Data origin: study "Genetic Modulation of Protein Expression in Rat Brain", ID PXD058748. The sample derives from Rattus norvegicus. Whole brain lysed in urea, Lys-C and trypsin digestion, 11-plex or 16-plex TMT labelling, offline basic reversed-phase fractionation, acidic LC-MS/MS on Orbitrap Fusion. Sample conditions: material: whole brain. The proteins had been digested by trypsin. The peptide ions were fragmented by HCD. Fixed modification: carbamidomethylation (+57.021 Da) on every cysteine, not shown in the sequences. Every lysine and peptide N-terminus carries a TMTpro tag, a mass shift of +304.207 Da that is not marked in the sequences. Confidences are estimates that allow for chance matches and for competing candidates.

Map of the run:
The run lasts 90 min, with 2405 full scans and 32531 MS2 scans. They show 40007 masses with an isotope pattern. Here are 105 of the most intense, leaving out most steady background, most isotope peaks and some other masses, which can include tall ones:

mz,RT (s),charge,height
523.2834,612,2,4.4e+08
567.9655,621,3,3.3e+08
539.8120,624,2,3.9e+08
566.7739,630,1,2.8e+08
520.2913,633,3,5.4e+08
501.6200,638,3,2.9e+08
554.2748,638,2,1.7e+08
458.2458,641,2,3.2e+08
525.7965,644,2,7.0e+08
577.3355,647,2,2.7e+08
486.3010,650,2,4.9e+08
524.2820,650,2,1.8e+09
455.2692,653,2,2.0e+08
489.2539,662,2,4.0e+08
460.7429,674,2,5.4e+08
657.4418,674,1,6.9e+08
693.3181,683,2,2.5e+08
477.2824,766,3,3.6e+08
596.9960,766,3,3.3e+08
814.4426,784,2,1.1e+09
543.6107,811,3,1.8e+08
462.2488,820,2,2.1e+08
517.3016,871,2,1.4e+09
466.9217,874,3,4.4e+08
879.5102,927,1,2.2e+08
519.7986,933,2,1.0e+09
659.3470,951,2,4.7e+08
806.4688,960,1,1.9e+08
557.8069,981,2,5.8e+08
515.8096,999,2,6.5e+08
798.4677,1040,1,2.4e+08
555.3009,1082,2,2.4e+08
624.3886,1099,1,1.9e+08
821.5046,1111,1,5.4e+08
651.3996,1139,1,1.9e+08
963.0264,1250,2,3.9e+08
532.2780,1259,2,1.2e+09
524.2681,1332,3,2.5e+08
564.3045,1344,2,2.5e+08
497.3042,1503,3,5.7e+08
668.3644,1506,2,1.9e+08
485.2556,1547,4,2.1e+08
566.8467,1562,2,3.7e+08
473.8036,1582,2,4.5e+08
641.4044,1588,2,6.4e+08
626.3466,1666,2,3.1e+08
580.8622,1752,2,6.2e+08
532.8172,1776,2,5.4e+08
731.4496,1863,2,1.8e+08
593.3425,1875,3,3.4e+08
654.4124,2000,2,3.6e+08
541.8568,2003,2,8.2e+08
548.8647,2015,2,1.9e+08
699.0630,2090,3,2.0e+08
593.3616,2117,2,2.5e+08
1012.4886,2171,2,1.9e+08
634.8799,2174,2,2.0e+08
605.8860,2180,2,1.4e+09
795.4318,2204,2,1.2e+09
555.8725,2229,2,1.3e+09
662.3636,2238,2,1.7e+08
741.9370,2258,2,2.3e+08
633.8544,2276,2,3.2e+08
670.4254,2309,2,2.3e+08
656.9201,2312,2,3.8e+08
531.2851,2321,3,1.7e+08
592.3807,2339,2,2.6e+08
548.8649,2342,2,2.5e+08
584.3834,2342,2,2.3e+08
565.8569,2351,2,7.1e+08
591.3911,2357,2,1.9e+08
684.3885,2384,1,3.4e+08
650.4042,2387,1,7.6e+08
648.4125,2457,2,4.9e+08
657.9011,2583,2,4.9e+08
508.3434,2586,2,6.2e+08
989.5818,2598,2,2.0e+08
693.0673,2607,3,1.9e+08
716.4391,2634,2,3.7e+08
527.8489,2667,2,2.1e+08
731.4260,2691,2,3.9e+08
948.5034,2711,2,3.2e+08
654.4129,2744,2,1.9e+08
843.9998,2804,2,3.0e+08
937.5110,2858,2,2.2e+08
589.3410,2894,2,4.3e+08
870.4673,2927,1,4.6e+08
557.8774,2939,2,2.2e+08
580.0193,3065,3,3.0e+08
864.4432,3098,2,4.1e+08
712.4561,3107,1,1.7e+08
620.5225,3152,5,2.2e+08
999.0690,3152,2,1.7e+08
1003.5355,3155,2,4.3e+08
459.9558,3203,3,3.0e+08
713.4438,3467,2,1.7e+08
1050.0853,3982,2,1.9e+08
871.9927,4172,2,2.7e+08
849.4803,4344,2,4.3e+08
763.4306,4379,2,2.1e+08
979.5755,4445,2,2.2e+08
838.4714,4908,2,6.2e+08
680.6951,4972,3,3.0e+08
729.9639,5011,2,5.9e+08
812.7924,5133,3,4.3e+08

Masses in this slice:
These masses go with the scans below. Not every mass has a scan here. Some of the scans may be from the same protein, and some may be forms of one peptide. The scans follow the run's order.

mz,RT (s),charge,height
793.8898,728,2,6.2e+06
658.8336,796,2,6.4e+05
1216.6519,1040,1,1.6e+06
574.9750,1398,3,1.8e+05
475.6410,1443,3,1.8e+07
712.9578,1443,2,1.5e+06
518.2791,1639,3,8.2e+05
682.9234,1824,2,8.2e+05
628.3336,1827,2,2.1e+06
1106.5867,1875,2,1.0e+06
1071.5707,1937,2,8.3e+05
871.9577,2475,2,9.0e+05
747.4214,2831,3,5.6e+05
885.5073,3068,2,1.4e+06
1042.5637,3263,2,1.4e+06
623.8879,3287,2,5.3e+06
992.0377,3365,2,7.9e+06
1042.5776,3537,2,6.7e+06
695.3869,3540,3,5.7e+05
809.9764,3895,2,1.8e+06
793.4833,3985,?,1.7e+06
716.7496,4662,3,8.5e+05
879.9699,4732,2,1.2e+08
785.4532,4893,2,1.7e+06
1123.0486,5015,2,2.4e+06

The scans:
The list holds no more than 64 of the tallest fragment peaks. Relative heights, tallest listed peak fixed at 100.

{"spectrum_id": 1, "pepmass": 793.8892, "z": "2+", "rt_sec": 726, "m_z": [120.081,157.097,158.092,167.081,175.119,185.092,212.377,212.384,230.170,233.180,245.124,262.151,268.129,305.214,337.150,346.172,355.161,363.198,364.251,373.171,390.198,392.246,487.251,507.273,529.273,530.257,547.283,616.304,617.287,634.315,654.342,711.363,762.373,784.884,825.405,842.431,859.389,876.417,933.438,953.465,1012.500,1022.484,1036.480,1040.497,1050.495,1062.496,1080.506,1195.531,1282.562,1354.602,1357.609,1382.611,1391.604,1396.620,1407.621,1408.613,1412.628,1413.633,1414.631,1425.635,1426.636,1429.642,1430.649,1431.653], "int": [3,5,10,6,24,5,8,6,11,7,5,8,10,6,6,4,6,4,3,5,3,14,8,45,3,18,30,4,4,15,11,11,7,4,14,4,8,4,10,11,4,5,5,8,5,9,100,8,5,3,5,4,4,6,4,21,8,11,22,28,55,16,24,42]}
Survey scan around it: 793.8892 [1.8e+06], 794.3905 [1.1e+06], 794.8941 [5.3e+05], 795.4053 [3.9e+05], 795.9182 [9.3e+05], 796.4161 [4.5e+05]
Interpretation: SDFGNQSPSTSR
Probability correct: 99%
Other possibilities: none found
Fragment matches:
| m/z | ion |
|---|---|
| 175.12 | y1 |
| 262.15 | y2 |
| 363.20 | y3 |
| 547.28 | y5 |
| 634.32 | y6 |
| 762.37 | y7 |
| 876.42 | y8 |
| 933.44 | y9 |
| 1080.51 | y10 |
| 1195.53 | y11 |
| 392.25 | b1 |
| 507.27 | b2 |
| 654.34 | b3 |
| 711.36 | b4 |
| 825.41 | b5 |
| 953.47 | b6 |
| 1040.50 | b7 |
| 158.09 | y1-NH3 |
| 245.12 | y2-NH3 |
| 346.17 | y3-NH3 |
| 529.27 | y5-H2O |
| 530.26 | y5-NH3 |
| 616.30 | y6-H2O |
| 617.29 | y6-NH3 |
| 859.39 | y8-NH3 |
| 1062.50 | y10-H2O |
| 1022.48 | b7-H2O |
| 364.25 | a1 |
| 1012.50 | a7 |
| 784.88 | precursor-H2O(2+) |
| 157.10 | internal SP-CO |
| 167.08 | internal SP-H2O |
| 185.09 | internal SP |
| 373.17 | internal SPST |
| 120.08 | F immonium |
| 305.21 | intact tag |

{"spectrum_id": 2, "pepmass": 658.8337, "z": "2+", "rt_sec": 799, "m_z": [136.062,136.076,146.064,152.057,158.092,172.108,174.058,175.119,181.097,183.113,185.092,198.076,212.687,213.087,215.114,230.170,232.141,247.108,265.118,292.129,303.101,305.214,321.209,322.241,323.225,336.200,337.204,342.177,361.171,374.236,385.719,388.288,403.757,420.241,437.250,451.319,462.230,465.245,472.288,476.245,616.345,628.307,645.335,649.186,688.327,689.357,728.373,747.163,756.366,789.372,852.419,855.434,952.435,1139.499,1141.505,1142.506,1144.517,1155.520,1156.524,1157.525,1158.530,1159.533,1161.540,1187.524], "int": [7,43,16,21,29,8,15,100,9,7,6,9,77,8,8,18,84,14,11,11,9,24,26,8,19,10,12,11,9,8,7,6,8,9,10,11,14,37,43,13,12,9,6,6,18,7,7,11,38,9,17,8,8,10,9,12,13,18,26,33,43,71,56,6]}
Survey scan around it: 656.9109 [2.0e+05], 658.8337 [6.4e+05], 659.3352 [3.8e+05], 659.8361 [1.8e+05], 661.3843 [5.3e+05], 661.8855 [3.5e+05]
Interpretation: CYQVTEGR
Probability correct: 99%
Other possibilities: none found
Fragment matches:
| m/z | ion |
|---|---|
| 175.12 | y1 |
| 232.14 | y2 |
| 462.23 | y4 |
| 689.36 | y6 |
| 852.42 | y7 |
| 465.25 | b1 |
| 628.31 | b2 |
| 756.37 | b3 |
| 855.43 | b4 |
| 158.09 | y1-NH3 |
| 215.11 | y2-NH3 |
| 437.25 | a1 |
| 728.37 | a3 |
| 136.08 | Y immonium |
| 305.21 | intact tag |

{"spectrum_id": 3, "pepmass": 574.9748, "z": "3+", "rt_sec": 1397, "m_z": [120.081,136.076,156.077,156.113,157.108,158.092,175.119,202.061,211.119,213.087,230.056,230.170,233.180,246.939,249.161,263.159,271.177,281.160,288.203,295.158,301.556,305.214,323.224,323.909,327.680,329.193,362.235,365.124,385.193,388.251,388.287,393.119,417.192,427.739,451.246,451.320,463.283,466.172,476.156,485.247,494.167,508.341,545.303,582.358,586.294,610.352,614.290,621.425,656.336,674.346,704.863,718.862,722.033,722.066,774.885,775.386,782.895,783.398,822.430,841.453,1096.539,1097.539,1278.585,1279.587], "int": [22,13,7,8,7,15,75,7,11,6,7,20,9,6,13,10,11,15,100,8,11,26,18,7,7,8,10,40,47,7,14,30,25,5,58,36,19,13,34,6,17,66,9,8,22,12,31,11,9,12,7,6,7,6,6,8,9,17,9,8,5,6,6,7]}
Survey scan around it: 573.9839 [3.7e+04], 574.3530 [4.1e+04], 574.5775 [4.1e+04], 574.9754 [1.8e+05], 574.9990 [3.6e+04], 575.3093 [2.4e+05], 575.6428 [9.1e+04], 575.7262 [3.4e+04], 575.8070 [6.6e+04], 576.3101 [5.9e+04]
Interpretation: GTFPDAREQEIR
Probability correct: 98%
Other possibilities: none found
Fragment matches:
| m/z | ion |
|---|---|
| 175.12 | y1 |
| 288.20 | y2 |
| 545.30 | y4 |
| 674.35 | y5 |
| 451.25 | y7(2+) |
| 362.24 | b1 |
| 463.28 | b2 |
| 610.35 | b3 |
| 822.43 | b5 |
| 157.11 | y1-H2O |
| 158.09 | y1-NH3 |
| 271.18 | y2-NH3 |
| 656.34 | y5-H2O |
| 1096.54 | y9-NH3 |
| 582.36 | a3 |
| 485.25 | internal AREQ |
| 120.08 | F immonium |
| 305.21 | intact tag |
| 1097.54 | y9-NH3+i |

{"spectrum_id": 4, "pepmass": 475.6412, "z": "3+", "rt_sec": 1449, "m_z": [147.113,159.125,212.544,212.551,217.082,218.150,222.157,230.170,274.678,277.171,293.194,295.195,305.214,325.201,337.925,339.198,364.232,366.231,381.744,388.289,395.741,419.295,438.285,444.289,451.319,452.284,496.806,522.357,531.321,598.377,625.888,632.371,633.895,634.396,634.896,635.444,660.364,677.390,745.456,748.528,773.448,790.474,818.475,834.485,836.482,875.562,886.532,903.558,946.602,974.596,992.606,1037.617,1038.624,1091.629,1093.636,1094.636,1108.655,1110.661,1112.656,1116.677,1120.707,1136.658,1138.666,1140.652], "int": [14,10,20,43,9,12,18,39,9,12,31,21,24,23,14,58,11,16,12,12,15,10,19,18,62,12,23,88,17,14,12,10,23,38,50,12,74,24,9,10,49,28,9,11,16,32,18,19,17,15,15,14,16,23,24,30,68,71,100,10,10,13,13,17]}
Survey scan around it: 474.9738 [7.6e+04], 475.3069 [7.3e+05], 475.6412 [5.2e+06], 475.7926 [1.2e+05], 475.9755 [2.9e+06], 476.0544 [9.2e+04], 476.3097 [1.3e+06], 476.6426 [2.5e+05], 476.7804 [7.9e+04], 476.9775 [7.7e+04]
Interpretation: RSELIAK
Probability correct: 98%
Other possibilities: none found
Fragment matches:
| m/z | ion |
|---|---|
| 451.32 | y1 |
| 522.36 | y2 |
| 635.44 | y3 |
| 748.53 | y4 |
| 293.19 | y5(3+) |
| 274.68 | b2(2+) |
| 677.39 | b3 |
| 339.20 | b3(2+) |
| 790.47 | b4 |
| 395.74 | b4(2+) |
| 903.56 | b5 |
| 452.28 | b5(2+) |
| 974.60 | b6 |
| 531.32 | b2-NH3 |
| 660.36 | b3-NH3 |
| 773.45 | b4-NH3 |
| 886.53 | b5-NH3 |
| 875.56 | a5 |
| 946.60 | a6 |
| 305.21 | intact tag |

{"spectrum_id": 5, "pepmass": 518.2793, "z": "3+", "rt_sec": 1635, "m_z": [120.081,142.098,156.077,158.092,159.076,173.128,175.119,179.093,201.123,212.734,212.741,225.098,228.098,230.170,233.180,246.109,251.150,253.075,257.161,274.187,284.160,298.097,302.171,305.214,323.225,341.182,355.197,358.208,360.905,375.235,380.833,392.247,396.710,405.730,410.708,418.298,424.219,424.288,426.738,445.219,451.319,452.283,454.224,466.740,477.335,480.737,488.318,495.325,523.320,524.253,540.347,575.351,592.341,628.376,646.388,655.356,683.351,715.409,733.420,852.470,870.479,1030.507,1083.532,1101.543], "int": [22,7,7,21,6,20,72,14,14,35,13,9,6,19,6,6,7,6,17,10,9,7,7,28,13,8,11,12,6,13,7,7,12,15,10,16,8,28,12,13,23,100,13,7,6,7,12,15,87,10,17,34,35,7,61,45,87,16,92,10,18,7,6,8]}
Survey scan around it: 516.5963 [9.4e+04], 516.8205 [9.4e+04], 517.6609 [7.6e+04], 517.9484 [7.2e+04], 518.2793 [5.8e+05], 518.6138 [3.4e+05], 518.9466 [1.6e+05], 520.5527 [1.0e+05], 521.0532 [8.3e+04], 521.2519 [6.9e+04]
Interpretation: FACHSASLTVR
Probability correct: 99%
Other possibilities: none found
Fragment matches:
| m/z | ion |
|---|---|
| 175.12 | y1 |
| 274.19 | y2 |
| 375.24 | y3 |
| 488.32 | y4 |
| 575.35 | y5 |
| 646.39 | y6 |
| 733.42 | y7 |
| 870.48 | y8 |
| 1030.51 | y9 |
| 1101.54 | y10 |
| 452.28 | b1 |
| 523.32 | b2 |
| 683.35 | b3 |
| 410.71 | b4(2+) |
| 454.22 | b5(2+) |
| 158.09 | y1-NH3 |
| 257.16 | y2-NH3 |
| 358.21 | y3-NH3 |
| 628.38 | y6-H2O |
| 715.41 | y7-H2O |
| 852.47 | y8-H2O |
| 426.74 | y8-H2O(2+) |
| 1083.53 | y10-H2O |
| 445.22 | b5-H2O(2+) |
| 480.74 | b6-H2O(2+) |
| 524.25 | b7-H2O(2+) |
| 424.29 | a1 |
| 495.33 | a2 |
| 655.36 | a3 |
| 159.08 | internal SA |
| 173.13 | internal SL-CO |
| 201.12 | internal SL |
| 225.10 | internal HS |
| 228.10 | internal SAS-H2O |
| 246.11 | internal SAS |
| 284.16 | internal SLT-H2O |
| 298.10 | internal CH |
| 302.17 | internal SLT |
| 120.08 | F immonium |
| 305.21 | intact tag |

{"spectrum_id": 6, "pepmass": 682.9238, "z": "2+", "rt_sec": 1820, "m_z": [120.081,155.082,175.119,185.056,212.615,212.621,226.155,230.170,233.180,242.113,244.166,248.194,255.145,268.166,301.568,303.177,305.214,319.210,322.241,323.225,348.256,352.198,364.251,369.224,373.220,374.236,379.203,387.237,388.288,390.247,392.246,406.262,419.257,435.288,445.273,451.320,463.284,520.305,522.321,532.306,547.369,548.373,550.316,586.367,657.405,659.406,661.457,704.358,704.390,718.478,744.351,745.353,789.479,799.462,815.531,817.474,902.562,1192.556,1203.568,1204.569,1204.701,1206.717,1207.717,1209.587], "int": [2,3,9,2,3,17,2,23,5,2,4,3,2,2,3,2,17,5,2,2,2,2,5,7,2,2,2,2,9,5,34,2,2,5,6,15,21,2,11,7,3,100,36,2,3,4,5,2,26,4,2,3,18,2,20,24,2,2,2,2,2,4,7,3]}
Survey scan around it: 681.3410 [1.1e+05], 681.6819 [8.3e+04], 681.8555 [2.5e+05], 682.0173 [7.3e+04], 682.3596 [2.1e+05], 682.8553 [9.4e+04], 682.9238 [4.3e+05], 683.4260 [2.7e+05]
Interpretation: SASPGLPK
Probability correct: 99%
Other possibilities: none found
Fragment matches:
| m/z | ion |
|---|---|
| 451.32 | y1 |
| 548.37 | y2 |
| 661.46 | y3 |
| 718.48 | y4 |
| 815.53 | y5 |
| 902.56 | y6 |
| 392.25 | b1 |
| 463.28 | b2 |
| 550.32 | b3 |
| 704.39 | b5 |
| 817.47 | b6 |
| 445.27 | b2-H2O |
| 532.31 | b3-H2O |
| 799.46 | b6-H2O |
| 364.25 | a1 |
| 435.29 | a2 |
| 522.32 | a3 |
| 789.48 | a6 |
| 155.08 | internal PG |
| 242.11 | internal SPG |
| 268.17 | internal PGL |
| 305.21 | intact tag |

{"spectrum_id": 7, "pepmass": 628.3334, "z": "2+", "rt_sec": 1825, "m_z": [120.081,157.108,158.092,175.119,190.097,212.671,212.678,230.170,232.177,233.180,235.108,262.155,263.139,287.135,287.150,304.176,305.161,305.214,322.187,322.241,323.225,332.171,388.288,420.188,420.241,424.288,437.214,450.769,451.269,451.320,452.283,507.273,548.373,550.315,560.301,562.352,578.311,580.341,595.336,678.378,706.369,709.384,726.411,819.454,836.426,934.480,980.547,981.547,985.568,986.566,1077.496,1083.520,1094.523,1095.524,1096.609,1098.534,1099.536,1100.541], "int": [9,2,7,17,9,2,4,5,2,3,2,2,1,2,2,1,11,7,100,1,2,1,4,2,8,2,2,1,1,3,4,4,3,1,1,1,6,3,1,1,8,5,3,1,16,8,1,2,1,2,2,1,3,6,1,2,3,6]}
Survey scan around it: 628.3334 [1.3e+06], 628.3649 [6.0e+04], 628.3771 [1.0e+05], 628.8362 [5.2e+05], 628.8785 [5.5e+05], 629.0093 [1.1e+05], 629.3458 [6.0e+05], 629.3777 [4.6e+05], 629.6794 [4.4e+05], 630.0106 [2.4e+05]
Interpretation: DSAQLDFR
Probability correct: 99%
Other possibilities: none found
Fragment matches:
| m/z | ion |
|---|---|
| 175.12 | y1 |
| 322.19 | y2 |
| 437.21 | y3 |
| 836.43 | y7 |
| 420.24 | b1 |
| 507.27 | b2 |
| 578.31 | b3 |
| 706.37 | b4 |
| 819.45 | b5 |
| 934.48 | b6 |
| 157.11 | y1-H2O |
| 158.09 | y1-NH3 |
| 304.18 | y2-H2O |
| 305.16 | y2-NH3 |
| 420.19 | y3-NH3 |
| 560.30 | b3-H2O |
| 550.32 | a3 |
| 678.38 | a4 |
| 287.14 | internal SAQ |
| 120.08 | F immonium |
| 305.21 | intact tag |

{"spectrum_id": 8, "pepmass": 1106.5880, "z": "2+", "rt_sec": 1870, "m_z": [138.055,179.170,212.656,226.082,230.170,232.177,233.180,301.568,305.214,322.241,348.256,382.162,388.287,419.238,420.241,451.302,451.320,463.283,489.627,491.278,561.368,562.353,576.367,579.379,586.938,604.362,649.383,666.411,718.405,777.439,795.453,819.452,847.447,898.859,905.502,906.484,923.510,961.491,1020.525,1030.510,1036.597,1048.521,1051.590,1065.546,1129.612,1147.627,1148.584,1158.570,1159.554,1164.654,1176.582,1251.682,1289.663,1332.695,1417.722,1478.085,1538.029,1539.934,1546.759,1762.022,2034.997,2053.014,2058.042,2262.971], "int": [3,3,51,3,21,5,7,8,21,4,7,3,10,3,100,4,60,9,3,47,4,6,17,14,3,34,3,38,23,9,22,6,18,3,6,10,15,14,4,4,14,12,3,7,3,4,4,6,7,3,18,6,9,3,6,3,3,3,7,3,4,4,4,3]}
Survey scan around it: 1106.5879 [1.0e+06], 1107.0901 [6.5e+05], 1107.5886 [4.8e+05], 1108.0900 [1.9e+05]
Interpretation: DALNENSQLQESQK
Probability correct: 99%
Other possibilities: none found
Fragment matches:
| m/z | ion |
|---|---|
| 451.32 | y1 |
| 579.38 | y2 |
| 666.41 | y3 |
| 795.45 | y4 |
| 923.51 | y5 |
| 1036.60 | y6 |
| 1164.65 | y7 |
| 1251.68 | y8 |
| 420.24 | b1 |
| 491.28 | b2 |
| 604.36 | b3 |
| 718.41 | b4 |
| 847.45 | b5 |
| 961.49 | b6 |
| 1048.52 | b7 |
| 1176.58 | b8 |
| 1289.66 | b9 |
| 1417.72 | b10 |
| 1546.76 | b11 |
| 561.37 | y2-H2O |
| 562.35 | y2-NH3 |
| 649.38 | y3-NH3 |
| 777.44 | y4-H2O |
| 905.50 | y5-H2O |
| 906.48 | y5-NH3 |
| 1147.63 | y7-NH3 |
| 1030.51 | b7-H2O |
| 1158.57 | b8-H2O |
| 1159.55 | b8-NH3 |
| 463.28 | a2 |
| 576.37 | a3 |
| 819.45 | a5 |
| 1020.53 | a7 |
| 1148.58 | a8 |
| 305.21 | intact tag |

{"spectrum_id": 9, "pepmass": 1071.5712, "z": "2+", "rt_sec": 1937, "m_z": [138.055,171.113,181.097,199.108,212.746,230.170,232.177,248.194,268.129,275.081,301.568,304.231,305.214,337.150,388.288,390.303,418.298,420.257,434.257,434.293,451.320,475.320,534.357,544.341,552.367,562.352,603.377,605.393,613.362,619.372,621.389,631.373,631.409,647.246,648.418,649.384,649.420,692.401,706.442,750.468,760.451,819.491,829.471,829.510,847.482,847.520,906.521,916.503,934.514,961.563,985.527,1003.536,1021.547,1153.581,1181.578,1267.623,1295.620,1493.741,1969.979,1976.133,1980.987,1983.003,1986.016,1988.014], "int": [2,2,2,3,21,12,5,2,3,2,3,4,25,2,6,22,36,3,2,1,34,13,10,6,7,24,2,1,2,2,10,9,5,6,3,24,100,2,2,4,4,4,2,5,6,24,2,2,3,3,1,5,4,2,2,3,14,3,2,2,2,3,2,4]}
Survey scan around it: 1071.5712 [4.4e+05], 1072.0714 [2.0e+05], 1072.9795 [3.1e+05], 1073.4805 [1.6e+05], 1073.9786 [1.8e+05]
Interpretation: LGSSPTSSCNPTPTK
Probability correct: 99%
Other possibilities: none found
Fragment matches:
| m/z | ion |
|---|---|
| 451.32 | y1 |
| 552.37 | y2 |
| 649.42 | y3 |
| 750.47 | y4 |
| 847.52 | y5 |
| 961.56 | y6 |
| 418.30 | b1 |
| 475.32 | b2 |
| 562.35 | b3 |
| 649.38 | b4 |
| 847.48 | b6 |
| 934.51 | b7 |
| 1021.55 | b8 |
| 1181.58 | b9 |
| 1295.62 | b10 |
| 434.29 | y1-NH3 |
| 631.41 | y3-H2O |
| 829.51 | y5-H2O |
| 544.34 | b3-H2O |
| 631.37 | b4-H2O |
| 829.47 | b6-H2O |
| 916.50 | b7-H2O |
| 1003.54 | b8-H2O |
| 390.30 | a1 |
| 534.36 | a3 |
| 621.39 | a4 |
| 819.49 | a6 |
| 906.52 | a7 |
| 1153.58 | a9 |
| 1267.62 | a10 |
| 171.11 | internal PT-CO |
| 181.10 | internal PT-H2O |
| 199.11 | internal PT |
| 275.08 | internal CN |
| 647.25 | internal PTSSCN |
| 305.21 | intact tag |

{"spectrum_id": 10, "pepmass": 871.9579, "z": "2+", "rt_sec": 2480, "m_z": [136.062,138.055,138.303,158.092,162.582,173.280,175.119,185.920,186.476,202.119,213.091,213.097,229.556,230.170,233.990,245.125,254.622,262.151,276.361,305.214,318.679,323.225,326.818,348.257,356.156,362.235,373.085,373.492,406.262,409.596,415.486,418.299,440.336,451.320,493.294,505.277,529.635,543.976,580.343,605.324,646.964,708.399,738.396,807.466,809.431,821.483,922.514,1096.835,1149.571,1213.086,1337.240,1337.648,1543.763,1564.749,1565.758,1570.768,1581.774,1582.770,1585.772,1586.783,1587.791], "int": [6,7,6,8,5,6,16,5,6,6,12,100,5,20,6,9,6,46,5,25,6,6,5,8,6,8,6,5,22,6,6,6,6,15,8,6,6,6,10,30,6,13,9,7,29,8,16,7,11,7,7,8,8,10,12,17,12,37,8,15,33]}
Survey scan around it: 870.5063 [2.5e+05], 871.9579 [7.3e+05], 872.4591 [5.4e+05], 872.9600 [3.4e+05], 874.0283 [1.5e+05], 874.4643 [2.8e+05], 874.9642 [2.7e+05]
Interpretation: TSTSGAISELTESR
Probability correct: 99%
Other possibilities: none found
Fragment matches:
| m/z | ion |
|---|---|
| 175.12 | y1 |
| 262.15 | y2 |
| 605.32 | y5 |
| 1149.57 | y11 |
| 1337.65 | y13 |
| 406.26 | b1 |
| 493.29 | b2 |
| 738.40 | b5 |
| 809.43 | b6 |
| 922.51 | b7 |
| 158.09 | y1-NH3 |
| 245.13 | y2-NH3 |
| 305.21 | intact tag |

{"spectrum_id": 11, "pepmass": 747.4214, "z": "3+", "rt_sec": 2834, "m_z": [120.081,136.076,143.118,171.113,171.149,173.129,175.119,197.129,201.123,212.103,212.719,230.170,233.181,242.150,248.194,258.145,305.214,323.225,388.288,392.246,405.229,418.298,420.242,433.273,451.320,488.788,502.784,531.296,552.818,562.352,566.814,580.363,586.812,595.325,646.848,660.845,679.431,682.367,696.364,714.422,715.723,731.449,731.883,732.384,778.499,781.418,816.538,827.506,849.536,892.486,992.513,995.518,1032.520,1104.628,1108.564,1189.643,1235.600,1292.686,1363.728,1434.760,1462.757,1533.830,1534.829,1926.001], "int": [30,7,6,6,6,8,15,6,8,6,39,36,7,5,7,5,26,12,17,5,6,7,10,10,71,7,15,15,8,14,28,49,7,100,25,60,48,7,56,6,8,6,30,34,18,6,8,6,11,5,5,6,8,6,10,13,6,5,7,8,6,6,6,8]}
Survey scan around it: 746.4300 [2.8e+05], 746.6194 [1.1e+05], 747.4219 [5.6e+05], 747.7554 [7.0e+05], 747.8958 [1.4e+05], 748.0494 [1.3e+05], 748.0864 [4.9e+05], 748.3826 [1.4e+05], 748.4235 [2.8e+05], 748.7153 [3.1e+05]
Interpretation: RAAQLCGAGMAAVVEK
Probability correct: 99%
Other possibilities: none found
Fragment matches:
| m/z | ion |
|---|---|
| 451.32 | y1 |
| 580.36 | y2 |
| 679.43 | y3 |
| 778.50 | y4 |
| 849.54 | y5 |
| 731.45 | b4 |
| 502.78 | b6(2+) |
| 531.30 | b7(2+) |
| 566.81 | b8(2+) |
| 1189.64 | b9 |
| 595.33 | b9(2+) |
| 660.85 | b10(2+) |
| 696.36 | b11(2+) |
| 1462.76 | b12 |
| 731.88 | b12(2+) |
| 781.42 | b13(2+) |
| 562.35 | y2-H2O |
| 714.42 | b4-NH3 |
| 827.51 | b5-NH3 |
| 586.81 | b9-NH3(2+) |
| 1434.76 | a12 |
| 143.12 | internal AV-CO |
| 171.11 | internal AV |
| 242.15 | internal QL |
| 305.21 | intact tag |
| 732.38 | b12(2+)+i |

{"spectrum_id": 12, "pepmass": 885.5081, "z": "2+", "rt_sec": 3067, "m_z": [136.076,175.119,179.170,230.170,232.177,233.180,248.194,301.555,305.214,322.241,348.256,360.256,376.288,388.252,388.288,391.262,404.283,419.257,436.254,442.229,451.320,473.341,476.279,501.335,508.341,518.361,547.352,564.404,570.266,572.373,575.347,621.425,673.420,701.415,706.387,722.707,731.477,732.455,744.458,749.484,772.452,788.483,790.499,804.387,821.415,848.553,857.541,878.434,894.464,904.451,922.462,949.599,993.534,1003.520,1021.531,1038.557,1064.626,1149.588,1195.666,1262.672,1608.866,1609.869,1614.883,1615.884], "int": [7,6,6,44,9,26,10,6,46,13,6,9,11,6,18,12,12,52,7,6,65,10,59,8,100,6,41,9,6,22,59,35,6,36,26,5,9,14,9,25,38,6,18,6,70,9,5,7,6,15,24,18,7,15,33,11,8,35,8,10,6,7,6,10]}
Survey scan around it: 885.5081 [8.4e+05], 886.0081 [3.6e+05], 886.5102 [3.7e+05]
Interpretation: NGVMDTVQIGK
Probability correct: 99%
Other possibilities: none found
Fragment matches:
| m/z | ion |
|---|---|
| 451.32 | y1 |
| 508.34 | y2 |
| 621.43 | y3 |
| 749.48 | y4 |
| 848.55 | y5 |
| 949.60 | y6 |
| 1064.63 | y7 |
| 1195.67 | y8 |
| 419.26 | b1 |
| 476.28 | b2 |
| 575.35 | b3 |
| 706.39 | b4 |
| 821.42 | b5 |
| 922.46 | b6 |
| 1021.53 | b7 |
| 1149.59 | b8 |
| 1262.67 | b9 |
| 731.48 | y4-H2O |
| 732.46 | y4-NH3 |
| 804.39 | b5-NH3 |
| 904.45 | b6-H2O |
| 1003.52 | b7-H2O |
| 391.26 | a1 |
| 547.35 | a3 |
| 894.46 | a6 |
| 993.53 | a7 |
| 305.21 | intact tag |

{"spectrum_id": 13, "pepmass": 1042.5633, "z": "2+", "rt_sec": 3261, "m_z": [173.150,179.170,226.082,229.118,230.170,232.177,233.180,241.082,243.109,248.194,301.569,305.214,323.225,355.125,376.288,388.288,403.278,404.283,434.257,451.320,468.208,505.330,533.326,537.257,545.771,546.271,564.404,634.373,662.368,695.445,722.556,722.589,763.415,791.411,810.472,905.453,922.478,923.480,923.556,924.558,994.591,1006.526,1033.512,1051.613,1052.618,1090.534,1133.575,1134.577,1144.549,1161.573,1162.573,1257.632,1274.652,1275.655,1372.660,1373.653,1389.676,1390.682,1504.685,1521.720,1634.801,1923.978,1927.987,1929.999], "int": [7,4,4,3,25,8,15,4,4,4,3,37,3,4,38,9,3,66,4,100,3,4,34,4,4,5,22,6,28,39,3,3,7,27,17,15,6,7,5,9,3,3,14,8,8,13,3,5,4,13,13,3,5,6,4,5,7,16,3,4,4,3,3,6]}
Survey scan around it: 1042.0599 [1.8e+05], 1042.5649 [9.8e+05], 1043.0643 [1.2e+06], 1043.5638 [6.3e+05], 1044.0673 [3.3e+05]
Interpretation: VEEENQGAIDMIK
Probability correct: 99%
Other possibilities: none found
Fragment matches:
| m/z | ion |
|---|---|
| 451.32 | y1 |
| 564.40 | y2 |
| 695.45 | y3 |
| 810.47 | y4 |
| 923.56 | y5 |
| 994.59 | y6 |
| 1051.61 | y7 |
| 404.28 | b1 |
| 533.33 | b2 |
| 662.37 | b3 |
| 791.41 | b4 |
| 905.45 | b5 |
| 1033.51 | b6 |
| 1090.53 | b7 |
| 1161.57 | b8 |
| 1274.65 | b9 |
| 1389.68 | b10 |
| 1144.55 | b8-NH3 |
| 1257.63 | b9-NH3 |
| 1372.66 | b10-NH3 |
| 376.29 | a1 |
| 505.33 | a2 |
| 634.37 | a3 |
| 763.42 | a4 |
| 1133.58 | a8 |
| 229.12 | internal ID |
| 243.11 | internal NQ |
| 305.21 | intact tag |
| 1052.62 | y7+i |
| 1134.58 | a8+i |
| 1162.57 | b8+i |
| 1275.66 | b9+i |
| 1373.65 | b10-NH3+i |

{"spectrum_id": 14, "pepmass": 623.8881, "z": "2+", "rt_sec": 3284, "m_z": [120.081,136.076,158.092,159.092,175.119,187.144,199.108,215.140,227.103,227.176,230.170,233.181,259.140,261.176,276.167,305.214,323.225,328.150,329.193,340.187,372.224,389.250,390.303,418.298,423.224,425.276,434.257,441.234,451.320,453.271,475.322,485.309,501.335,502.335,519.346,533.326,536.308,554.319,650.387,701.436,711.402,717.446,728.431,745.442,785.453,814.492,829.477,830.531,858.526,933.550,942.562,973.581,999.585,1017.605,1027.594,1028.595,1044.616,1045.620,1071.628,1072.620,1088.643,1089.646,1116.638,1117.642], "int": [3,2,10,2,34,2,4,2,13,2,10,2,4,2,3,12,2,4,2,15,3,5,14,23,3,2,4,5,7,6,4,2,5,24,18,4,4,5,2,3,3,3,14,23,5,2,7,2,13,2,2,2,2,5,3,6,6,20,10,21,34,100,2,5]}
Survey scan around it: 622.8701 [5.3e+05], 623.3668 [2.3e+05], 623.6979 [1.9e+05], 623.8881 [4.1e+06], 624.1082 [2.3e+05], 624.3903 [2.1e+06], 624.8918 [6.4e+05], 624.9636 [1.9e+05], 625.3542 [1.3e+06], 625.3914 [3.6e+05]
Interpretation: ITPELLTR
Probability correct: 99%
Other possibilities: none found
Fragment matches:
| m/z | ion |
|---|---|
| 175.12 | y1 |
| 276.17 | y2 |
| 389.25 | y3 |
| 502.34 | y4 |
| 728.43 | y6 |
| 829.48 | y7 |
| 418.30 | b1 |
| 519.35 | b2 |
| 745.44 | b4 |
| 858.53 | b5 |
| 158.09 | y1-NH3 |
| 259.14 | y2-NH3 |
| 372.22 | y3-NH3 |
| 485.31 | y4-NH3 |
| 711.40 | y6-NH3 |
| 501.34 | b2-H2O |
| 390.30 | a1 |
| 717.45 | a4 |
| 830.53 | a5 |
| 328.15 | internal TPE |
| 340.19 | internal PEL |
| 441.23 | internal TPEL |
| 453.27 | internal PELL |
| 554.32 | internal PELLT |
| 305.21 | intact tag |

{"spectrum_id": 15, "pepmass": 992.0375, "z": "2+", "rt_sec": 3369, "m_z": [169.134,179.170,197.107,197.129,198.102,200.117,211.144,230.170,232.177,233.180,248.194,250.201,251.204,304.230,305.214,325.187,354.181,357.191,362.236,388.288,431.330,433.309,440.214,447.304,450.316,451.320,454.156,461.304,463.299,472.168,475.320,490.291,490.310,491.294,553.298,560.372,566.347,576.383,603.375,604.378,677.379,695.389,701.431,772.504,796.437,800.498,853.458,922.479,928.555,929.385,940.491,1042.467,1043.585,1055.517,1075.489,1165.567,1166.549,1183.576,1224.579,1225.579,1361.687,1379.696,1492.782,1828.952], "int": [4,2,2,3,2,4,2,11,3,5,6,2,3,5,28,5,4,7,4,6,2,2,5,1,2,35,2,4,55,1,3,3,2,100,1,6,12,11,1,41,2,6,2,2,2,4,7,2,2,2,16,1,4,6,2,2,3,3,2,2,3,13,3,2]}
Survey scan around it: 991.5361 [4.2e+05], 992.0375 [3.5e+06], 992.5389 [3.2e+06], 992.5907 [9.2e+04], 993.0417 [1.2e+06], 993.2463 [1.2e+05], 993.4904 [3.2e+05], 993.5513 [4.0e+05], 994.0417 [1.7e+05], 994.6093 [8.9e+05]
Interpretation: WLPVQDSGTEDK
Probability correct: 99%
Other possibilities: none found
Fragment matches:
| m/z | ion |
|---|---|
| 451.32 | y1 |
| 566.35 | y2 |
| 695.39 | y3 |
| 796.44 | y4 |
| 853.46 | y5 |
| 940.49 | y6 |
| 1055.52 | y7 |
| 1183.58 | y8 |
| 1379.70 | y10 |
| 1492.78 | y11 |
| 491.29 | b1 |
| 604.38 | b2 |
| 701.43 | b3 |
| 800.50 | b4 |
| 928.56 | b5 |
| 1043.59 | b6 |
| 433.31 | y1-H2O |
| 677.38 | y3-H2O |
| 922.48 | y6-H2O |
| 1165.57 | y8-H2O |
| 1166.55 | y8-NH3 |
| 1361.69 | y10-H2O |
| 463.30 | a1 |
| 576.38 | a2 |
| 772.50 | a4 |
| 169.13 | internal PV-CO |
| 197.13 | internal PV |
| 211.14 | internal LP |
| 325.19 | internal PVQ |
| 440.21 | internal PVQD |
| 305.21 | intact tag |

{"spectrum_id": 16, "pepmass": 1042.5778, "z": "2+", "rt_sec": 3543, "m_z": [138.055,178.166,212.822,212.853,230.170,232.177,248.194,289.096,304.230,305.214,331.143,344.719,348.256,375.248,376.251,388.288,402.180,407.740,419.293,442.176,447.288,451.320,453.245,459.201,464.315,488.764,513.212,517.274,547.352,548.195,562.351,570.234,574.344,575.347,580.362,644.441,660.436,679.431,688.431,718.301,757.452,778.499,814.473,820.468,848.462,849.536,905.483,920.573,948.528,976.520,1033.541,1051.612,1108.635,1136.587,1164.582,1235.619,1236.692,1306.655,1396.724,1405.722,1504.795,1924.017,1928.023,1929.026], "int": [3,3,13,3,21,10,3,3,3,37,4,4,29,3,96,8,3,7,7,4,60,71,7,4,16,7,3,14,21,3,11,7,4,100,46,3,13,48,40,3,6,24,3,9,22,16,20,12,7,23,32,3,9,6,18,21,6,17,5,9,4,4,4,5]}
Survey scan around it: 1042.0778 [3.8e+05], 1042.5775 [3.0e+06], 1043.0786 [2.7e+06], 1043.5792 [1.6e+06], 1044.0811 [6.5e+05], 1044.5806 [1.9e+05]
Relative to scan 11, this peptide measures about 156.10 Da lighter. The peaks in common include that scan's y1, y2, y3, y4 and y5. Shifted by that mass: that scan's b4 to 575.35 (b3 here), b9 to 1033.54 (b8 here), b12 to 1306.66 (b11 here).
Interpretation: AAQLCGAGMAAVVEK
Probability correct: 99%
Other possibilities: none found
Fragment matches:
| m/z | ion |
|---|---|
| 451.32 | y1 |
| 580.36 | y2 |
| 679.43 | y3 |
| 778.50 | y4 |
| 849.54 | y5 |
| 920.57 | y6 |
| 1051.61 | y7 |
| 1108.64 | y8 |
| 1236.69 | y10 |
| 1396.72 | y11 |
| 376.25 | b1 |
| 447.29 | b2 |
| 575.35 | b3 |
| 688.43 | b4 |
| 848.46 | b5 |
| 905.48 | b6 |
| 976.52 | b7 |
| 1033.54 | b8 |
| 1164.58 | b9 |
| 1235.62 | b10 |
| 1306.66 | b11 |
| 1405.72 | b12 |
| 1504.80 | b13 |
| 562.35 | y2-H2O |
| 348.26 | a1 |
| 419.29 | a2 |
| 547.35 | a3 |
| 660.44 | a4 |
| 820.47 | a5 |
| 948.53 | a7 |
| 1136.59 | a9 |
| 289.10 | internal CGA |
| 331.14 | internal LCG |
| 402.18 | internal QLC |
| 459.20 | internal QLCG |
| 305.21 | intact tag |

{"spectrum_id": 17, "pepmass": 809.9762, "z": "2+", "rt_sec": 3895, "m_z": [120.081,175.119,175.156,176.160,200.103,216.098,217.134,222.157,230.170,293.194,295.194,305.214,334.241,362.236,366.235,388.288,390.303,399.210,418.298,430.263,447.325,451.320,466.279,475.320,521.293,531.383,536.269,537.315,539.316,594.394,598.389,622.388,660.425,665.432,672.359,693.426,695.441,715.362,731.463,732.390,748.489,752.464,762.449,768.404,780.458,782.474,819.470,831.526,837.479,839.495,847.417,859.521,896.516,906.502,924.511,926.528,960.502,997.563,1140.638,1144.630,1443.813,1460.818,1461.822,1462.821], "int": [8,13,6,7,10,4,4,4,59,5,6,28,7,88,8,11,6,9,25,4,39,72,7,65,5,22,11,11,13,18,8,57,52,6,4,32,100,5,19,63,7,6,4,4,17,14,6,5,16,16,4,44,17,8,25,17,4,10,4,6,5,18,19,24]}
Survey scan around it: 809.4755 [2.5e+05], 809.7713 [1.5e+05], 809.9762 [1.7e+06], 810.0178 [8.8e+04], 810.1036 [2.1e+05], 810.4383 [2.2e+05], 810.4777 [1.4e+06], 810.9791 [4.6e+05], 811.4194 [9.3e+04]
Interpretation: GIFASGSPFK
Probability correct: 99%
Other possibilities: none found
Fragment matches:
| m/z | ion |
|---|---|
| 451.32 | y1 |
| 598.39 | y2 |
| 695.44 | y3 |
| 782.47 | y4 |
| 839.50 | y5 |
| 926.53 | y6 |
| 997.56 | y7 |
| 1144.63 | y8 |
| 362.24 | b1 |
| 475.32 | b2 |
| 622.39 | b3 |
| 693.43 | b4 |
| 780.46 | b5 |
| 837.48 | b6 |
| 924.51 | b7 |
| 762.45 | b5-H2O |
| 819.47 | b6-H2O |
| 906.50 | b7-H2O |
| 334.24 | a1 |
| 447.33 | a2 |
| 594.39 | a3 |
| 665.43 | a4 |
| 752.46 | a5 |
| 896.52 | a7 |
| 216.10 | internal ASG |
| 120.08 | F immonium |
| 305.21 | intact tag |

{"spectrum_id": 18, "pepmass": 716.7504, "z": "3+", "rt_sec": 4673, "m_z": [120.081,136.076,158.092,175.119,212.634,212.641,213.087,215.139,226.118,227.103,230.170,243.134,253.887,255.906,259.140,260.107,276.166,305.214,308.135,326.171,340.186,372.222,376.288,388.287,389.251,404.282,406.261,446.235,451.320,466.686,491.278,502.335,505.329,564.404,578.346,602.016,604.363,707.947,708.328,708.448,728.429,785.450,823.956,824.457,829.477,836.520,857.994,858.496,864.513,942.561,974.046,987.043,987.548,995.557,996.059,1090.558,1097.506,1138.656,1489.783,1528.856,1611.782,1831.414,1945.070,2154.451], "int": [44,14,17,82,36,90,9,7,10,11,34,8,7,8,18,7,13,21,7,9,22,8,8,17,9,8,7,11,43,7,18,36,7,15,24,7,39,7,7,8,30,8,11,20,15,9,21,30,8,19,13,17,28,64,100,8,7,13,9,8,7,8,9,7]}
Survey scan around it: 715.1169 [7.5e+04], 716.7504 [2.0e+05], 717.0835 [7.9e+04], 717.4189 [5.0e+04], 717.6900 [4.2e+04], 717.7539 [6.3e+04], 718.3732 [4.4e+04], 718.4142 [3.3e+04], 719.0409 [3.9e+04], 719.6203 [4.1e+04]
Against scan 14, this peptide measures about 901.47 Da heavier. Recurring here: that scan's y1, y2, y3, y4, y6 and y7.
Interpretation: EGLLFEGRITPELLTR
Probability correct: 99%
Other possibilities: none found
Fragment matches:
| m/z | ion |
|---|---|
| 175.12 | y1 |
| 276.17 | y2 |
| 389.25 | y3 |
| 502.34 | y4 |
| 728.43 | y6 |
| 829.48 | y7 |
| 942.56 | y8 |
| 578.35 | y10(2+) |
| 857.99 | y15(2+) |
| 491.28 | b2 |
| 604.36 | b3 |
| 864.51 | b5 |
| 823.96 | b12(2+) |
| 158.09 | y1-NH3 |
| 259.14 | y2-NH3 |
| 372.22 | y3-NH3 |
| 1138.66 | y10-NH3 |
| 406.26 | a1 |
| 836.52 | a5 |
| 340.19 | internal PEL |
| 120.08 | F immonium |
| 305.21 | intact tag |
| 824.46 | b12(2+)+i |
| 858.50 | y15(2+)+i |

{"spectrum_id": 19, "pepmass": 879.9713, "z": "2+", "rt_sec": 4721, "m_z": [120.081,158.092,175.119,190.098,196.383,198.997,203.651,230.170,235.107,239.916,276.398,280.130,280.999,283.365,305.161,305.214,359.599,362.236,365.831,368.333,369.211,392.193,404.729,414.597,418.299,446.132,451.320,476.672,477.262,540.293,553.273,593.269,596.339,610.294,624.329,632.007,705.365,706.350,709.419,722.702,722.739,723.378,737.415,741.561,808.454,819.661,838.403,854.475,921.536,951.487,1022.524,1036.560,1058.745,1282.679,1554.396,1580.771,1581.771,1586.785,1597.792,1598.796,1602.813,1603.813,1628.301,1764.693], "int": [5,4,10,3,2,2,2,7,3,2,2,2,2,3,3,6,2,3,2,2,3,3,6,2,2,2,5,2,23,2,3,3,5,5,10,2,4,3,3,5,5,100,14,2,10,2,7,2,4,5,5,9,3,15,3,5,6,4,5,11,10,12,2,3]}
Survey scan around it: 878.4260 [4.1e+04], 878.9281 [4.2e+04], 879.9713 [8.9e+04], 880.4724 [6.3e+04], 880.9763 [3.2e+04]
Interpretation: GDFIALDLGGSSFR
Probability correct: 99%
Other possibilities: none found
Fragment matches:
| m/z | ion |
|---|---|
| 175.12 | y1 |
| 553.27 | y5 |
| 610.29 | y6 |
| 723.38 | y7 |
| 838.40 | y8 |
| 951.49 | y9 |
| 1022.52 | y10 |
| 1282.68 | y12 |
| 362.24 | b1 |
| 477.26 | b2 |
| 624.33 | b3 |
| 737.42 | b4 |
| 808.45 | b5 |
| 921.54 | b6 |
| 1036.56 | b7 |
| 158.09 | y1-NH3 |
| 305.16 | y2-NH3 |
| 392.19 | y3-NH3 |
| 593.27 | y6-NH3 |
| 705.37 | y7-H2O |
| 706.35 | y7-NH3 |
| 596.34 | a3 |
| 709.42 | a4 |
| 235.11 | internal SF |
| 120.08 | F immonium |
| 305.21 | intact tag |

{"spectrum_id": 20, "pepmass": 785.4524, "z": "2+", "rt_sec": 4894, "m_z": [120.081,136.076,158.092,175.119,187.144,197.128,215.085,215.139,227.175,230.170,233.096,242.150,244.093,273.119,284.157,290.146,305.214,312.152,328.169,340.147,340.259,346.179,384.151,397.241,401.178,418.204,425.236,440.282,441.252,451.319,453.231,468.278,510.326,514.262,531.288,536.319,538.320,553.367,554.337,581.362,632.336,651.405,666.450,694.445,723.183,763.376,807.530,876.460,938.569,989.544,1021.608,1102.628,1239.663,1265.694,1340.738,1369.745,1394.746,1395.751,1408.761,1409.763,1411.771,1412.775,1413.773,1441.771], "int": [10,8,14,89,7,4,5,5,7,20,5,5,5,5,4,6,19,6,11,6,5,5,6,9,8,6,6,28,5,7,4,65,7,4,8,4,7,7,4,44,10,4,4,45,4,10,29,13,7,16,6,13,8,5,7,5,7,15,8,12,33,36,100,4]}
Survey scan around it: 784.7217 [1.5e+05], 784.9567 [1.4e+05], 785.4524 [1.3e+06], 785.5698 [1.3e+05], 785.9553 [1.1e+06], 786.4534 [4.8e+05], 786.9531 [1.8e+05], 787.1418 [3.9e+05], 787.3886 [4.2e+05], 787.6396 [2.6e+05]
Interpretation: YIILMTLQDR
Probability correct: 99%
Other possibilities: none found
Fragment matches:
| m/z | ion |
|---|---|
| 175.12 | y1 |
| 290.15 | y2 |
| 418.20 | y3 |
| 531.29 | y4 |
| 632.34 | y5 |
| 763.38 | y6 |
| 876.46 | y7 |
| 989.54 | y8 |
| 1102.63 | y9 |
| 468.28 | b1 |
| 581.36 | b2 |
| 694.45 | b3 |
| 807.53 | b4 |
| 938.57 | b5 |
| 158.09 | y1-NH3 |
| 273.12 | y2-NH3 |
| 401.18 | y3-NH3 |
| 514.26 | y4-NH3 |
| 1021.61 | b6-H2O |
| 440.28 | a1 |
| 553.37 | a2 |
| 666.45 | a3 |
| 187.14 | internal TL-CO |
| 197.13 | internal TL-H2O |
| 215.09 | internal MT-H2O |
| 215.14 | internal TL |
| 227.18 | internal II |
| 233.10 | internal MT |
| 242.15 | internal LQ |
| 244.09 | internal QD |
| 328.17 | internal LMT-H2O |
| 340.26 | internal IIL |
| 346.18 | internal LMT |
| 136.08 | Y immonium |
| 305.21 | intact tag |

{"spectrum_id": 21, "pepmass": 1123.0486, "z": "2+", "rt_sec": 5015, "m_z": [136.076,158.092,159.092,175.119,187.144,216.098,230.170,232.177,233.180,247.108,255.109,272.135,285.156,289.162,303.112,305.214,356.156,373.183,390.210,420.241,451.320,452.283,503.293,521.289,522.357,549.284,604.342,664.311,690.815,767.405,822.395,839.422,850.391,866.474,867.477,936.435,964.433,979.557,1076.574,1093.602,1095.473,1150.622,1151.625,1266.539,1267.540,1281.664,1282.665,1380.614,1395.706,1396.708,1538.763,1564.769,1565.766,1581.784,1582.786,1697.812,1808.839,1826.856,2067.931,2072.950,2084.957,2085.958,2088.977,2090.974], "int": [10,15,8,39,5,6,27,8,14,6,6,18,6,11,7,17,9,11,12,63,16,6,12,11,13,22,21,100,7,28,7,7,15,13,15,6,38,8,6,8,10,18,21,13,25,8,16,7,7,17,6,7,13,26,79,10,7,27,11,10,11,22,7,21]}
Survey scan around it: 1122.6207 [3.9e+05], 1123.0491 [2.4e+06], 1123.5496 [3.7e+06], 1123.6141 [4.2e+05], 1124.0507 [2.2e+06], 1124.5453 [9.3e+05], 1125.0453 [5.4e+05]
Interpretation: DEDWNMGNIVYTLTNR
Probability correct: 99%
Other possibilities: none found
Fragment matches:
| m/z | ion |
|---|---|
| 175.12 | y1 |
| 289.16 | y2 |
| 390.21 | y3 |
| 503.29 | y4 |
| 604.34 | y5 |
| 767.41 | y6 |
| 866.47 | y7 |
| 979.56 | y8 |
| 1093.60 | y9 |
| 1150.62 | y10 |
| 1281.66 | y11 |
| 1395.71 | y12 |
| 1581.78 | y13 |
| 420.24 | b1 |
| 549.28 | b2 |
| 664.31 | b3 |
| 850.39 | b4 |
| 964.43 | b5 |
| 1095.47 | b6 |
| 1266.54 | b8 |
| 158.09 | y1-NH3 |
| 272.14 | y2-NH3 |
| 373.18 | y3-NH3 |
| 1076.57 | y9-NH3 |
| 1564.77 | y13-NH3 |
| 1808.84 | y15-NH3 |
| 521.29 | a2 |
| 822.40 | a4 |
| 936.44 | a5 |
| 216.10 | internal TN |
| 285.16 | internal GNI |
| 303.11 | internal NMG |
| 136.08 | Y immonium |
| 159.09 | W immonium |
| 305.21 | intact tag |
| 867.48 | y7+i |
| 1151.63 | y10+i |
| 1565.77 | y13-NH3+i |

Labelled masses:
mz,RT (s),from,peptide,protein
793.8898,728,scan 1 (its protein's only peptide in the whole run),SDFGNQSPSTSR,Tor1aip1 (rests on one peptide)
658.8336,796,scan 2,CYQVTEGR,Me3
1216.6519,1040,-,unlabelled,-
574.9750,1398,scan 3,GTFPDAREQEIR,Nono
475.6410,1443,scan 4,RSELIAK,Set
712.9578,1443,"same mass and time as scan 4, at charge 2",RSELIAK,Set
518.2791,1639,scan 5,FACHSASLTVR,Nono
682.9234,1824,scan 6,SASPGLPK,Set (or a close relative)
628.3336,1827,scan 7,DSAQLDFR,Rbm6
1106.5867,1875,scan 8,DALNENSQLQESQK,Mia2
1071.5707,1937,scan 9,LGSSPTSSCNPTPTK,Specc1
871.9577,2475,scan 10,TSTSGAISELTESR,Specc1
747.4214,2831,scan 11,RAAQLCGAGMAAVVEK,Hk1
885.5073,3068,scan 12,NGVMDTVQIGK,Apool
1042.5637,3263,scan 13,VEEENQGAIDMIK,Specc1
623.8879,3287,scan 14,ITPELLTR,Hk1
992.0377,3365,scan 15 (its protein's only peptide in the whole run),WLPVQDSGTEDK,Spcs1 (rests on one peptide)
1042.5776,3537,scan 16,AAQLCGAGMAAVVEK,Hk1
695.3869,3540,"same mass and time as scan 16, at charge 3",AAQLCGAGMAAVVEK,Hk1
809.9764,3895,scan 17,GIFASGSPFK,Me3
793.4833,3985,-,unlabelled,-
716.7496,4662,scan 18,EGLLFEGRITPELLTR,Hk1
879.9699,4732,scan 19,GDFIALDLGGSSFR,Hk1
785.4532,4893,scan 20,YIILMTLQDR,Me3
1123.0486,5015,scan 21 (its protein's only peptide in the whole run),DEDWNMGNIVYTLTNR,Gbe1 (rests on one peptide)

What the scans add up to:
- Scans 2, 17 and 20: 3 peptides of Malic enzyme (Me3, A0A0G2K4C6). These scans cover residues 107-116 and 509-526 of its 658 residues.
- Scans 3 and 5: 2 peptides of Non-POU domain-containing octamer-binding protein (Nono, Q5FVM4). These scans cover residues 148-158 and 377-388 of its 476 residues.
- Scans 4 and 6: 2 peptides of Protein SET (Set, Q63945). These scans cover residues 28-35 and 83-89 of its 289 residues. 1 of the peptides could also come from a close relative.
- Scans 9, 10 and 13: 3 peptides of Sperm antigen with calponin homology and coiled-coil domains 1 (Specc1, A0A0G2K5D7). These scans cover residues 75-88, 130-144 and 497-509 of its 1058 residues.
- Scans 11, 14, 16, 18 and 19: 5 peptides of Hexokinase-1 (Hk1, P05708). These scans cover residues 78-91, 316-331 and 829-844 of its 918 residues.